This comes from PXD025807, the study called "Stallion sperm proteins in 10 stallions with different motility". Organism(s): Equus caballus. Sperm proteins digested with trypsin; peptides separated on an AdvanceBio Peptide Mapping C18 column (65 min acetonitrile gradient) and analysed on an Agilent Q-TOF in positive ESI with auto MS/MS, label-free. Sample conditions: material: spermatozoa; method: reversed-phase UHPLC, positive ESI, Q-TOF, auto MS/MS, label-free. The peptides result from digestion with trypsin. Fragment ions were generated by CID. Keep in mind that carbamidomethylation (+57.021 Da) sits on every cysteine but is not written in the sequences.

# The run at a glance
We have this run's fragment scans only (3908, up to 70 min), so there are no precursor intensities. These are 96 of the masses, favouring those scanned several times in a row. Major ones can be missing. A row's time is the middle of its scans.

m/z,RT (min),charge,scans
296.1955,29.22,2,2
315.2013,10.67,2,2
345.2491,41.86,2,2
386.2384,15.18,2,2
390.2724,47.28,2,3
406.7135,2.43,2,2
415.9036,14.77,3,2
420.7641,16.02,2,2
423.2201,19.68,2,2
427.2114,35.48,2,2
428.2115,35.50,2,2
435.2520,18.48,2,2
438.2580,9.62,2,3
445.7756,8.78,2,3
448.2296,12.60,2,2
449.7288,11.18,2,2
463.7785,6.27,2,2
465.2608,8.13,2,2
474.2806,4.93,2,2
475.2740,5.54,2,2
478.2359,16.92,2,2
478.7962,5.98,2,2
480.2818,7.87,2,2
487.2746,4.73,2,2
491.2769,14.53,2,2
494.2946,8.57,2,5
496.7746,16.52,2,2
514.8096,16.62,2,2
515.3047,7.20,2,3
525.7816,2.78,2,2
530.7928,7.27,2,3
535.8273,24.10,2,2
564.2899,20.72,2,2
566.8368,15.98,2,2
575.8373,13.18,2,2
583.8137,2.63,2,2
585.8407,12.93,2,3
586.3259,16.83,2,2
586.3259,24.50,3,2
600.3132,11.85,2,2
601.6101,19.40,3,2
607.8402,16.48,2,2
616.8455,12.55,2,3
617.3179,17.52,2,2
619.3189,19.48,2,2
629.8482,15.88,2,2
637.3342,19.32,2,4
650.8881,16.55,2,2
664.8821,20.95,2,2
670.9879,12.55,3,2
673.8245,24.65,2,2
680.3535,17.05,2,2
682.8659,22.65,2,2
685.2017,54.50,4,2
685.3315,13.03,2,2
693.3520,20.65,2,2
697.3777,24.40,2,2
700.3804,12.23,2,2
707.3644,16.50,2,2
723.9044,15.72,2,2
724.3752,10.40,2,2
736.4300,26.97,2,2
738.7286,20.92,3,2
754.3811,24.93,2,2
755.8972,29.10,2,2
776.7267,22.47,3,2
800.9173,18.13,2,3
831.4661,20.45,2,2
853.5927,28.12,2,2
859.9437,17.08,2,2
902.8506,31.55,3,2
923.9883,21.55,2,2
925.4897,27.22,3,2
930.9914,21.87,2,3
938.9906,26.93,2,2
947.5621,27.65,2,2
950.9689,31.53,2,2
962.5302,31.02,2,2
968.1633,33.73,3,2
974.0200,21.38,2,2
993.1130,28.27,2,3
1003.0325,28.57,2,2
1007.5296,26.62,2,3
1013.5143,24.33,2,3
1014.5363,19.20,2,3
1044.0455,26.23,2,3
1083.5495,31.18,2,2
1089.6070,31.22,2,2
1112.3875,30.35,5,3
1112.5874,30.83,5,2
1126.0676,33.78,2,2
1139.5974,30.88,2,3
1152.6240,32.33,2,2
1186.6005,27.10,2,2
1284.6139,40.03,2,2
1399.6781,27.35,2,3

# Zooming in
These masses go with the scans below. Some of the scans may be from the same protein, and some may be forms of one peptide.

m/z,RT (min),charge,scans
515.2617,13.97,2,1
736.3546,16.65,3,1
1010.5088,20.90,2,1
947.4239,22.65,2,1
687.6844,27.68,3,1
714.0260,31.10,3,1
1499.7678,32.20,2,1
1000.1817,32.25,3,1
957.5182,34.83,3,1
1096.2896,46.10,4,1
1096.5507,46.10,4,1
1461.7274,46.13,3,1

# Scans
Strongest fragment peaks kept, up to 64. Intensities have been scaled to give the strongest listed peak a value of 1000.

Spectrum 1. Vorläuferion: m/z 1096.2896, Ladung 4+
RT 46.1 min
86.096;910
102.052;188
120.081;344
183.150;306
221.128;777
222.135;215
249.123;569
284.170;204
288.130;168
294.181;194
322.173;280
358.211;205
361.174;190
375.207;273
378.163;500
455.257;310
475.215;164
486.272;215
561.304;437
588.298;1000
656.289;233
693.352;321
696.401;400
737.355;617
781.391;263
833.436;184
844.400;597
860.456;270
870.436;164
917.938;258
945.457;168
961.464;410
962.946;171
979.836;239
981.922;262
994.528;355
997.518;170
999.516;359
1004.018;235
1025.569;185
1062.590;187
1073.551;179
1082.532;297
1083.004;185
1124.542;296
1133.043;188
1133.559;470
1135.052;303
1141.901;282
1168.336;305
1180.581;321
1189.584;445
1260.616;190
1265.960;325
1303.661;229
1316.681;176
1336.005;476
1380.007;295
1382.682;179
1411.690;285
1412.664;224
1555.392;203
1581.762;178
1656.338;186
Fragment ions: {"284.170": "y(2)", "860.456": "y(7)", "997.518": "y(8)", "1382.682": "y(11)", "844.400": "y(14)^2", "917.938": "y(15)^2", "961.464": "y(16)^2", "1082.532": "y(18)^2", "1133.043": "y(19)^2", "1189.584": "y(20)^2", "1411.690": "y(24)^2", "1581.762": "y(27)^2", "249.123": "b(2)", "378.163": "b(3)", "475.215": "b(4)", "588.298": "b(5)", "1073.551": "b(9)", "1124.542": "y(19)-NH3^2", "1180.581": "y(20)-H2O^2", "1316.681": "b(11)-NH3", "221.128": "a(2)", "358.211": "int(LPF)", "486.272": "int(PFLQ)", "696.401": "int(PLPFLQ)", "86.096": "imm(L/I)", "120.081": "imm(F)"}
Interpretation: TFEPLPFLQFINLGCNLLTELSFGTFQAWHGMQFLHK (confidence 90%)
Protein: LRRC37A/B like protein 1 C-terminal domain-containing protein (LOC100063851, A0A9L0T5T2)

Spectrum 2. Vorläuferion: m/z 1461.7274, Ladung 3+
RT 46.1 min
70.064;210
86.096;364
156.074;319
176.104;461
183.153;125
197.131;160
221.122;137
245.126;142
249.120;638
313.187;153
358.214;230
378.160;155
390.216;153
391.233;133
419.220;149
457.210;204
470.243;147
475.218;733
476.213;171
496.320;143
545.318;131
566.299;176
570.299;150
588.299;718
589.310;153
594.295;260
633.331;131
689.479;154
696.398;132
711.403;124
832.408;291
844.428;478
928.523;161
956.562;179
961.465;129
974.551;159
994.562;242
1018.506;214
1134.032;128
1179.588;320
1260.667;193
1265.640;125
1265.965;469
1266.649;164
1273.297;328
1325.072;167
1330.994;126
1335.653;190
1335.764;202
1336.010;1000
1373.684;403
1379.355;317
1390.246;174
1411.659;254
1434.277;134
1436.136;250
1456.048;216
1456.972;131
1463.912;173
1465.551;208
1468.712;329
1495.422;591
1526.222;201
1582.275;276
Fragment ions: {"844.428": "y(14)^2", "961.465": "y(16)^2", "1468.712": "y(25)^2", "1582.275": "y(27)^2", "1336.010": "y(34)^3", "249.120": "b(2)", "378.160": "b(3)", "475.218": "b(4)", "588.299": "b(5)", "832.408": "b(7)", "457.210": "b(4)-H2O", "570.299": "b(5)-H2O", "1456.048": "parent-NH3^3", "358.214": "int(LPF)", "70.064": "imm(P)", "86.096": "imm(L/I)"}
Interpretation: TFEPLPFLQFINLGCN[+0.9840]LLTELSFGTFQAWHGMQFLHK (confidence 20%); else TFEPLPFLQFIN[+0.9840]LGCNLLTELSFGTFQAWHGMQFLHK (confidence 10%)
These differ only in where the modification sits.
Protein: LRRC37A/B like protein 1 C-terminal domain-containing protein (LOC100063851, A0A9L0T5T2), if the peptide is right

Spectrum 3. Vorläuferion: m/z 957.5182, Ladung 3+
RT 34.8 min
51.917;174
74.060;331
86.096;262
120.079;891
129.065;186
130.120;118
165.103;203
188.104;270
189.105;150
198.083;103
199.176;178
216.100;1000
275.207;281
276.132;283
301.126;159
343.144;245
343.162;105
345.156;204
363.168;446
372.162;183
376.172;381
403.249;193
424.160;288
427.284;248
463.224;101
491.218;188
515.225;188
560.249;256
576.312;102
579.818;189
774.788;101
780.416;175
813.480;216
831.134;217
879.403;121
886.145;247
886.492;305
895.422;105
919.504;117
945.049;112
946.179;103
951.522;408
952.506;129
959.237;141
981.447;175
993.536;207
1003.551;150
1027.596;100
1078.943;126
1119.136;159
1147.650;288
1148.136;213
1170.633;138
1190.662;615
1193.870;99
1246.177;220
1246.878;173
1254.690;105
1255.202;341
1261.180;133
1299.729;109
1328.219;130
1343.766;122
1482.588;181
Fragment ions: {"74.060": "y(1)^2", "275.207": "y(2)", "576.312": "y(4)", "1027.596": "y(8)", "1299.729": "y(11)", "945.049": "y(16)^2", "1190.662": "y(21)^2", "1254.690": "y(22)^2", "1328.219": "y(23)^2", "919.504": "y(24)^3", "216.100": "b(2)", "363.168": "b(3)", "491.218": "b(4)", "895.422": "b(8)", "1148.136": "b(21)^2", "1246.177": "y(22)-NH3^2", "345.156": "b(3)-H2O", "560.249": "b(5)-H2O", "188.104": "a(2)", "951.522": "parent-H2O^3", "276.132": "int(FQ)", "86.096": "imm(L/I)", "120.079": "imm(F)"}
Interpretation: NTFQSGFLSILYSIGSKPLQIWDKK (confidence 90%)
Protein: Cilia and flagella associated protein 20 (CFAP20, F7C1L3)

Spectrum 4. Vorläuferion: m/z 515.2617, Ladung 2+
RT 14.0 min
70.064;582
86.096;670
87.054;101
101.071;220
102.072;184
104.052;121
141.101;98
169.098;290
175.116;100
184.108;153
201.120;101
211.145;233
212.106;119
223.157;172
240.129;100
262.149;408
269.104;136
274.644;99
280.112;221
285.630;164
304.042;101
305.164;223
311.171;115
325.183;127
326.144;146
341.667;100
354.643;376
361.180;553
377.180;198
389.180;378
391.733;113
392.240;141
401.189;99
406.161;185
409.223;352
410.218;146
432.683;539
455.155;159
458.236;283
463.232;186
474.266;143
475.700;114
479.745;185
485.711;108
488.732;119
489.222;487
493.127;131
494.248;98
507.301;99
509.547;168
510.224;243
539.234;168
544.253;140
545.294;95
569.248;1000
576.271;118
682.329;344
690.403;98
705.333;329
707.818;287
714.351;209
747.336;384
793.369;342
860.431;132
Fragment ions: {"175.116": "y(1)", "361.180": "y(3)", "474.266": "y(4)", "545.294": "y(5)", "705.333": "y(6)", "458.236": "y(8)^2", "212.106": "b(2)", "325.183": "b(3)", "401.189": "y(7)-NH3^2", "539.234": "b(5)-NH3", "87.054": "a(1)", "184.108": "a(2)", "70.064": "imm(P)", "86.096": "imm(L/I)"}
Interpretation: NPICALGER (confidence 99%)
Protein: Ciliary microtubule inner protein 2A (CIMIP2A, F6ZE89)
Probably co-isolated: MHHIGCQLCFSR, charge 3, m/z 515.90; its peaks: y(2) 262.149, b(2) 269.104, b(3) 406.161, y(4) 569.248, b(5) 576.271, y(5) 682.329

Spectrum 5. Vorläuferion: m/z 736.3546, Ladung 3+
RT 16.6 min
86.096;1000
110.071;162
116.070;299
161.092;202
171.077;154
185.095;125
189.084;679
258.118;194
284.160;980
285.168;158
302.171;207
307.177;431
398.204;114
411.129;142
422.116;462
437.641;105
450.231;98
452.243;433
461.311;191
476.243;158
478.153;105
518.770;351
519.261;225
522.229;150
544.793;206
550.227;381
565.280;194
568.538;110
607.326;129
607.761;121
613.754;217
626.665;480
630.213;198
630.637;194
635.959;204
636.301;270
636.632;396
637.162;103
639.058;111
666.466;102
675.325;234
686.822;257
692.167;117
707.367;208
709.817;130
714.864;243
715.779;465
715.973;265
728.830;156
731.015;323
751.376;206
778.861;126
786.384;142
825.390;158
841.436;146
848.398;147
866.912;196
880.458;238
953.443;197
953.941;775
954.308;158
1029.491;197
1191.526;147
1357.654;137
Fragment ions: {"751.376": "y(5)", "778.861": "y(12)^2", "953.443": "y(15)^2", "635.959": "y(15)^3", "189.084": "b(2)", "302.171": "b(3)", "1191.526": "b(11)", "728.830": "b(13)^2", "866.912": "b(15)^2", "171.077": "b(2)-H2O", "284.160": "b(3)-H2O", "161.092": "a(2)", "565.280": "int(WHQL)", "86.096": "imm(L/I)", "110.071": "imm(H)"}
Interpretation: STIPDHEAPGWHQLYHYR (confidence 90%)
Protein: Ciliary microtubule inner protein 2A (CIMIP2A, F6ZE89)

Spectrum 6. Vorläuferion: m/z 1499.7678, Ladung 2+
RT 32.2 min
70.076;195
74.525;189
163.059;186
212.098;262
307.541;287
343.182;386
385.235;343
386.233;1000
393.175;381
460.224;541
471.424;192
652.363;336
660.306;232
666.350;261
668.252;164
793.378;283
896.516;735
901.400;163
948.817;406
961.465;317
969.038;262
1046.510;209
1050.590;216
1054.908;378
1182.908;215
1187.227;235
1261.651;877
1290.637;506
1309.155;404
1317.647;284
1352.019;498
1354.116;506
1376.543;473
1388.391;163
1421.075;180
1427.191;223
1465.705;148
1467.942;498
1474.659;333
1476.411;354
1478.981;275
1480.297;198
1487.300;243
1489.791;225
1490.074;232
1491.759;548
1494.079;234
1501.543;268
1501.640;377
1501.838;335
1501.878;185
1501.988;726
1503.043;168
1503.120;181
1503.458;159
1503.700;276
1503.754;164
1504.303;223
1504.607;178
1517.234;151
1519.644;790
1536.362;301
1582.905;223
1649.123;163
Fragment ions: {"793.378": "y(7)", "961.465": "y(9)", "1050.590": "b(10)", "460.224": "y(4)-H2O"}
Interpretation: LGRPTLPSEVGTIICDITNPASLDEMAK (confidence 60%)
Protein: Saccharopine dehydrogenase-like oxidoreductase (SCCPDH, F6VHF2), if the peptide is right

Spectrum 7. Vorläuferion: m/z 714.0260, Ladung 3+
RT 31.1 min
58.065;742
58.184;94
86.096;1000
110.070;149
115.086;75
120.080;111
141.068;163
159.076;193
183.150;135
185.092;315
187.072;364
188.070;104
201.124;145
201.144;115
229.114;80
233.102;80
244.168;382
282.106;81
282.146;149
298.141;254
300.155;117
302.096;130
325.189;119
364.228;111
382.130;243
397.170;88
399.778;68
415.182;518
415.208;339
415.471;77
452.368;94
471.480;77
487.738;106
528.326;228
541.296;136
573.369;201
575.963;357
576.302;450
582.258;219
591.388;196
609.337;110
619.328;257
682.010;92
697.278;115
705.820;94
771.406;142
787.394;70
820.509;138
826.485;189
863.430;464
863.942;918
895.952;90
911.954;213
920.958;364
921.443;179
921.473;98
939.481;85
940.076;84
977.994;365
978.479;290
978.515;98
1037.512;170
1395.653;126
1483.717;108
Fragment ions: {"244.168": "y(2)", "609.337": "y(5)", "771.406": "y(13)^2", "863.430": "y(15)^2", "920.958": "y(16)^2", "187.072": "b(2)", "300.155": "b(3)", "415.182": "b(4)", "921.473": "y(8)-NH3", "911.954": "y(16)-H2O^2", "282.146": "b(3)-H2O", "397.170": "b(4)-H2O", "159.076": "a(2)", "86.096": "imm(L/I)", "110.070": "imm(H)", "120.080": "imm(F)"}
Interpretation: ADLDPSLDFLDSLEHDIPK (confidence 90%)
Protein: Radial spoke head protein 9 homolog (RSPH9, A0A9L0TK33)

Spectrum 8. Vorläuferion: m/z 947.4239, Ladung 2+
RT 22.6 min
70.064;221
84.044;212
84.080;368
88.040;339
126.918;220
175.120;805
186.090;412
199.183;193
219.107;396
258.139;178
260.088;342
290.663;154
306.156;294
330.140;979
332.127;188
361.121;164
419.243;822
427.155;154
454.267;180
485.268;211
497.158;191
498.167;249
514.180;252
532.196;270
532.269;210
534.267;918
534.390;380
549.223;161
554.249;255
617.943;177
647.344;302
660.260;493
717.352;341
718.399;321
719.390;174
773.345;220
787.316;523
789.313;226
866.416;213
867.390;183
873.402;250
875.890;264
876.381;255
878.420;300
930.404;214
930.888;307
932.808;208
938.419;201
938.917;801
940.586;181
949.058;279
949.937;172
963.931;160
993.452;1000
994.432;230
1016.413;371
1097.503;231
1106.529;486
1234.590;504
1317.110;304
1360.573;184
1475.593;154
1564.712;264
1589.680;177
Fragment ions: {"175.120": "y(1)", "306.156": "y(2)", "419.243": "y(3)", "534.267": "y(4)", "647.344": "y(5)", "718.399": "y(6)", "878.420": "y(7)", "993.452": "y(8)", "1106.529": "y(9)", "1234.590": "y(10)", "1564.712": "y(13)", "330.140": "b(4)", "532.196": "b(6)", "660.260": "b(7)", "1016.413": "b(10)", "1360.573": "b(13)", "1475.593": "b(14)", "514.180": "b(6)-H2O", "938.419": "parent-H2O^2", "938.917": "parent-NH3^2", "84.044": "imm(Q-NH3)", "88.040": "imm(D)"}
Interpretation: GSGQSDQQLDCALDLMR (confidence 99%)
Protein: F-actin-capping protein subunit beta (CAPZB, A0A9L0SJ58)

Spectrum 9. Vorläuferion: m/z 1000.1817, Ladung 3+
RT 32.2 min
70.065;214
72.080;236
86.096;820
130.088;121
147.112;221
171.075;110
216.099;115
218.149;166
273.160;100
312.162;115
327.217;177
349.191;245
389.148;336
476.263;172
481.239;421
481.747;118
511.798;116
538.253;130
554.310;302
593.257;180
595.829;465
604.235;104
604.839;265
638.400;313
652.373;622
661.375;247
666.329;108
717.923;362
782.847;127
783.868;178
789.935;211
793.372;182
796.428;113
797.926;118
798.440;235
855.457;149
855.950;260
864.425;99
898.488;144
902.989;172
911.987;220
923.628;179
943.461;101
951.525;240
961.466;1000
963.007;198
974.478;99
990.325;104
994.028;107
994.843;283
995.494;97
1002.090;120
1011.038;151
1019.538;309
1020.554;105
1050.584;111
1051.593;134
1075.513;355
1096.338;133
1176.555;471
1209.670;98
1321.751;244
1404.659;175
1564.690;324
Fragment ions: {"147.112": "y(1)", "218.149": "y(2)", "349.191": "y(3)", "593.257": "y(5)", "793.372": "y(7)", "864.425": "y(8)", "961.466": "y(9)", "481.239": "y(9)^2", "1075.513": "y(10)", "538.253": "y(10)^2", "1176.555": "y(11)", "1404.659": "y(13)", "1564.690": "y(14)", "782.847": "y(14)^2", "327.217": "b(3)", "638.400": "b(6)", "951.525": "b(9)", "476.263": "b(9)^2", "1050.584": "b(10)", "554.310": "b(11)^2", "604.839": "b(12)^2", "1321.751": "b(13)", "661.375": "b(13)^2", "717.923": "b(14)^2", "797.926": "b(15)^2", "855.457": "b(16)^2", "911.987": "b(17)^2", "1019.538": "b(19)^2", "130.088": "y(1)-NH3", "943.461": "y(9)-H2O", "595.829": "b(12)-H2O^2", "652.373": "b(13)-H2O^2", "902.989": "b(17)-H2O^2", "1011.038": "b(19)-NH3^2", "216.099": "int(TN)", "389.148": "int(ICD)", "70.065": "imm(P)", "72.080": "imm(V)", "86.096": "imm(L/I)", "1051.593": "b(10) M+1"}
Interpretation: LGRPTLPSEVGTIICDITNPASLDEMAK (confidence 99%)
Protein: Saccharopine dehydrogenase-like oxidoreductase (SCCPDH, F6VHF2)

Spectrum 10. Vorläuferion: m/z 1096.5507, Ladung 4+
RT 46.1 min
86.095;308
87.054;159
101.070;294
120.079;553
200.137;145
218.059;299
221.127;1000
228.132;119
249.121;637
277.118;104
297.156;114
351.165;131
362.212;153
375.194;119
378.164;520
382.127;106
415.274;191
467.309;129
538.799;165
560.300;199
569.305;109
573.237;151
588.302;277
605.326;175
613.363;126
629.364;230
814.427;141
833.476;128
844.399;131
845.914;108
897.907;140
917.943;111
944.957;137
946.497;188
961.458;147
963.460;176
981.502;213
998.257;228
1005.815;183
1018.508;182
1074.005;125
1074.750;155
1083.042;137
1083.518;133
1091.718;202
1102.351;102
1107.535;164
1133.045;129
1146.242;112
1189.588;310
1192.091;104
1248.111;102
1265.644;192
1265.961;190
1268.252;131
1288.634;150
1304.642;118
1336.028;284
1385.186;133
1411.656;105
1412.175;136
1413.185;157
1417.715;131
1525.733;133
Fragment ions: {"917.943": "y(15)^2", "961.458": "y(16)^2", "1133.045": "y(19)^2", "1189.588": "y(20)^2", "1412.175": "y(24)^2", "1525.733": "y(26)^2", "1265.961": "y(32)^3", "249.121": "b(2)", "378.164": "b(3)", "588.302": "b(5)", "1074.005": "y(18)-NH3^2", "221.127": "a(2)", "200.137": "int(IN-CO)", "218.059": "int(GC)", "228.132": "int(IN)", "277.118": "int(FE)", "86.095": "imm(L/I)", "87.054": "imm(N)", "101.070": "imm(Q)", "120.079": "imm(F)"}
Interpretation: TFEPLPFLQFINLGCN[+0.9840]LLTELSFGTFQAWHGMQFLHK (confidence 45%); else TFEPLPFLQFIN[+0.9840]LGCNLLTELSFGTFQAWHGMQFLHK (confidence 30%); else TFEPLPFLQFINLGCNLLTELSFGTFQAWHGMQFLHK at M+1 (confidence 10%)
Protein: LRRC37A/B like protein 1 C-terminal domain-containing protein (LOC100063851, A0A9L0T5T2)

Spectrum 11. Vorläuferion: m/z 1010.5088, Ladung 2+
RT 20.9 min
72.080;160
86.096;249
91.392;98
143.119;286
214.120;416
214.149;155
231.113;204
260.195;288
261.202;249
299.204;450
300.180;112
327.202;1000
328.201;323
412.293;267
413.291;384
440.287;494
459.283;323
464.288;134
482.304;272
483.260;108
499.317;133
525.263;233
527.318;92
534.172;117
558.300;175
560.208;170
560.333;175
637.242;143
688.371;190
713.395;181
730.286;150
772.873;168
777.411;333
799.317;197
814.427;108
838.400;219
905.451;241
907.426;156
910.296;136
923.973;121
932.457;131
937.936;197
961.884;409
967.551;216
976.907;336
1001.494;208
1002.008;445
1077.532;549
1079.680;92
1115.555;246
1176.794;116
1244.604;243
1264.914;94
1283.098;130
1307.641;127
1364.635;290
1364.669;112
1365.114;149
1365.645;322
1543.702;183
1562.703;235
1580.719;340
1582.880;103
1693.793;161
Fragment ions: {"260.195": "y(2)", "560.333": "y(5)", "905.451": "y(8)", "1077.532": "y(10)", "1307.641": "y(12)", "1364.669": "y(13)", "1580.719": "y(15)", "1693.793": "y(16)", "932.457": "y(18)^2", "214.120": "b(3)", "327.202": "b(4)", "440.287": "b(5)", "527.318": "b(6)", "713.395": "b(8)", "814.427": "b(9)", "1115.555": "b(12)", "1244.604": "b(13)", "1562.703": "y(15)-H2O", "838.400": "y(16)-H2O^2", "1543.702": "b(16)-H2O", "299.204": "a(4)", "412.293": "a(5)", "1001.494": "parent-H2O^2", "1002.008": "parent-NH3^2", "72.080": "imm(V)", "86.096": "imm(L/I)"}
Interpretation: GVGIISEGTETAEDTTAQLK (confidence 99%)
Protein: Sodium/potassium-transporting ATPase subunit alpha (ATP1A4, A0A9L0QX34)

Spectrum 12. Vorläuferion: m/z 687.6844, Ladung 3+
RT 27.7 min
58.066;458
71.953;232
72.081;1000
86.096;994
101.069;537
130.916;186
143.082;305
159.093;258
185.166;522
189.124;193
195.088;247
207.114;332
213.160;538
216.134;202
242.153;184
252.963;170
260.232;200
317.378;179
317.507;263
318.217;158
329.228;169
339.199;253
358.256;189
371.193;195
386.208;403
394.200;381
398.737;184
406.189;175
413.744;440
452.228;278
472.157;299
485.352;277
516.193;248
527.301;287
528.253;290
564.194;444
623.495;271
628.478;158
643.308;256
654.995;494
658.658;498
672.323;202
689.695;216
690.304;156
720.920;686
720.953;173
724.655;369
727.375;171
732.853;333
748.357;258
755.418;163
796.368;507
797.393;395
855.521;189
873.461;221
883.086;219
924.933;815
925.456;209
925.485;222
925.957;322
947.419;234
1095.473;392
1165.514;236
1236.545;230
Fragment ions: {"406.189": "y(3)", "690.304": "y(5)", "947.419": "y(8)", "1165.514": "y(10)", "1236.545": "y(11)", "796.368": "y(14)^2", "924.933": "y(17)^2", "213.160": "b(2)", "339.199": "b(4)-H2O", "185.166": "a(2)", "72.081": "imm(V)", "86.096": "imm(L/I)", "101.069": "imm(Q)"}
Interpretation: VLGSLQNLAAFADAFHCAR (confidence 90%)
Protein: Membrane metalloendopeptidase like 1 (MMEL1, F6XJH7)

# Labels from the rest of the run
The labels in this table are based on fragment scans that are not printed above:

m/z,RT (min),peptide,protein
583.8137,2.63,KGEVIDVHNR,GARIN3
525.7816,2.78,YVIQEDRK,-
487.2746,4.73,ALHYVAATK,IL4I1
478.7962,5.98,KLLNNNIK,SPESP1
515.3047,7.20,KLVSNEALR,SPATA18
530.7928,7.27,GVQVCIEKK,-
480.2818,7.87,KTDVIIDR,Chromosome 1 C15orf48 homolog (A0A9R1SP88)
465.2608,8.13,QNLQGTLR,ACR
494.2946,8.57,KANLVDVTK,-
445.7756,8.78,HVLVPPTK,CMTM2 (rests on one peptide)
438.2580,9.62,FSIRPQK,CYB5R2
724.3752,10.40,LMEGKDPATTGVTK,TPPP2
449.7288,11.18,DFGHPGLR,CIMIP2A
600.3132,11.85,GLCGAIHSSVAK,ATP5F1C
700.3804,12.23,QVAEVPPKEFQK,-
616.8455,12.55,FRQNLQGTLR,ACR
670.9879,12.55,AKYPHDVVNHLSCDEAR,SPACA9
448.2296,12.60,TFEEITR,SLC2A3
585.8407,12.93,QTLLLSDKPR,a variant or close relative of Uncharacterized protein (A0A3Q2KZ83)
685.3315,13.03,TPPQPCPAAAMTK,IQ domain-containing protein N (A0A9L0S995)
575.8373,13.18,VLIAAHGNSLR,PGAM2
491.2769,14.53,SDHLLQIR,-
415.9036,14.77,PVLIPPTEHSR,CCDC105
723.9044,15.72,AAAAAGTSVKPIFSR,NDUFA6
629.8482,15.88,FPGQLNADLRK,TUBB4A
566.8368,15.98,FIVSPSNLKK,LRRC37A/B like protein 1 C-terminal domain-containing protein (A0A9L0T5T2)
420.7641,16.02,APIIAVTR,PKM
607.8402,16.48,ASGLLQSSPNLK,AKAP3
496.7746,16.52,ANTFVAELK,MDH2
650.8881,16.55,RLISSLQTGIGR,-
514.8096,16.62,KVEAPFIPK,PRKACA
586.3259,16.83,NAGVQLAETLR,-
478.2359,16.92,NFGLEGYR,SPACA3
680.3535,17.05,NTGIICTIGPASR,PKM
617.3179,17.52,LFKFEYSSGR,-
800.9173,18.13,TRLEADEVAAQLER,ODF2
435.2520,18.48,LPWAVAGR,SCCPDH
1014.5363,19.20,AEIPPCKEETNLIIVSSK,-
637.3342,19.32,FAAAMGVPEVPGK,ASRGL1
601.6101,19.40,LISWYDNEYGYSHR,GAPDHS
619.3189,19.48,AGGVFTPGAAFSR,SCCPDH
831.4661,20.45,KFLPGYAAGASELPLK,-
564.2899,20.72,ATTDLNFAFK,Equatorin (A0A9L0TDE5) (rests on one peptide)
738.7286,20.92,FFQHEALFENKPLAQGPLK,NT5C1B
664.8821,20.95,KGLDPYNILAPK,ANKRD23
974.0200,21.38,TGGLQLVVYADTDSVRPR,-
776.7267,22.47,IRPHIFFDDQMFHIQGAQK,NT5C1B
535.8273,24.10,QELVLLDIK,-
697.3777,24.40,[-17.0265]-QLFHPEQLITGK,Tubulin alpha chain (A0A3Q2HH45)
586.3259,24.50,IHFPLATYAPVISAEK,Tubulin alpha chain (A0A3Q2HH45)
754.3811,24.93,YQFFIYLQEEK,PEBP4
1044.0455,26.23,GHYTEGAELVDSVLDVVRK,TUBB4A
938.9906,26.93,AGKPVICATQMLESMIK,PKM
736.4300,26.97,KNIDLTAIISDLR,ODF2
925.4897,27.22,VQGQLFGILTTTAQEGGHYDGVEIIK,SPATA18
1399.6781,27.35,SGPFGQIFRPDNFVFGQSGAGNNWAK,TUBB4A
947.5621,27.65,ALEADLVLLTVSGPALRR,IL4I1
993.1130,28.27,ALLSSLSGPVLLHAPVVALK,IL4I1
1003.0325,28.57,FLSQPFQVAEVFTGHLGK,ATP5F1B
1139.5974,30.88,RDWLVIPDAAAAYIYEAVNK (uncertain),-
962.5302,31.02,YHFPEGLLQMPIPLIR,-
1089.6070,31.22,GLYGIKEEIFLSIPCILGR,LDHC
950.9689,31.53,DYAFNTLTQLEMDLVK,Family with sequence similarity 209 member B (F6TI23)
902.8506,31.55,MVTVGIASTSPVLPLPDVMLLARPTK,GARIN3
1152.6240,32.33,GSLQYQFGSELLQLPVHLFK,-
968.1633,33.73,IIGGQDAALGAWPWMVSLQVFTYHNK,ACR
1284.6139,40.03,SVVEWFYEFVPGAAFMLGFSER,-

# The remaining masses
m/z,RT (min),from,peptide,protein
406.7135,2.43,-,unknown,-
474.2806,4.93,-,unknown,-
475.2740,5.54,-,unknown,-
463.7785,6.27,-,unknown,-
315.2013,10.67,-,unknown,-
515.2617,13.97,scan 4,NPICALGER,CIMIP2A
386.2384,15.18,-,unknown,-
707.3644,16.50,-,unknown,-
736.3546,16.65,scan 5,STIPDHEAPGWHQLYHYR,CIMIP2A
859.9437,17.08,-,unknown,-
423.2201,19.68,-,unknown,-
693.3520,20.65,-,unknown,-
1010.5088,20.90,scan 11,GVGIISEGTETAEDTTAQLK,ATP1A4
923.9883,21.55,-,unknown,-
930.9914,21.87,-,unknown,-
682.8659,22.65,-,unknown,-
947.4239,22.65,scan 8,GSGQSDQQLDCALDLMR,CAPZB
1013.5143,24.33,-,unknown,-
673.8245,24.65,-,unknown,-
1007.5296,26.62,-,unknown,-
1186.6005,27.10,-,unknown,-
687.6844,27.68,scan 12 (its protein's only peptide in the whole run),VLGSLQNLAAFADAFHCAR,MMEL1 (rests on one peptide)
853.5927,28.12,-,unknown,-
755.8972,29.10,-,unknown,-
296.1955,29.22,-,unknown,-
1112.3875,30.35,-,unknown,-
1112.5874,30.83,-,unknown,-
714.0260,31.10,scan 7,ADLDPSLDFLDSLEHDIPK,RSPH9
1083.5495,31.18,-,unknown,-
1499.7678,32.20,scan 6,LGRPTLPSEVGTIICDITNPASLDEMAK (uncertain),"SCCPDH, if the peptide is right"
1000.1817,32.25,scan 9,LGRPTLPSEVGTIICDITNPASLDEMAK,SCCPDH
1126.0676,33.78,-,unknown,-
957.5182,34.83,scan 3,NTFQSGFLSILYSIGSKPLQIWDKK,CFAP20
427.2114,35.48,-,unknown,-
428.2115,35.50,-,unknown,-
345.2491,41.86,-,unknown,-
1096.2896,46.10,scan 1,TFEPLPFLQFINLGCNLLTELSFGTFQAWHGMQFLHK,LRRC37A/B like protein 1 C-terminal domain-containing protein (A0A9L0T5T2)
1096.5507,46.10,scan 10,TFEPLPFLQFINLGCN[+0.9840]LLTELSFGTFQAWHGMQFLHK (modification uncertain),LRRC37A/B like protein 1 C-terminal domain-containing protein (A0A9L0T5T2)
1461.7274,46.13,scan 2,TFEPLPFLQFINLGCN[+0.9840]LLTELSFGTFQAWHGMQFLHK (only a guess),"LRRC37A/B like protein 1 C-terminal domain-containing protein (A0A9L0T5T2), if the peptide is right"
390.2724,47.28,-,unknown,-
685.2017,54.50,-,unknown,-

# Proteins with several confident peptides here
- Scans 4 and 5: 2 peptides of Ciliary microtubule inner protein 2A (CIMIP2A, F6ZE89). These scans cover residues 166-183 and 257-265 of its 320 residues.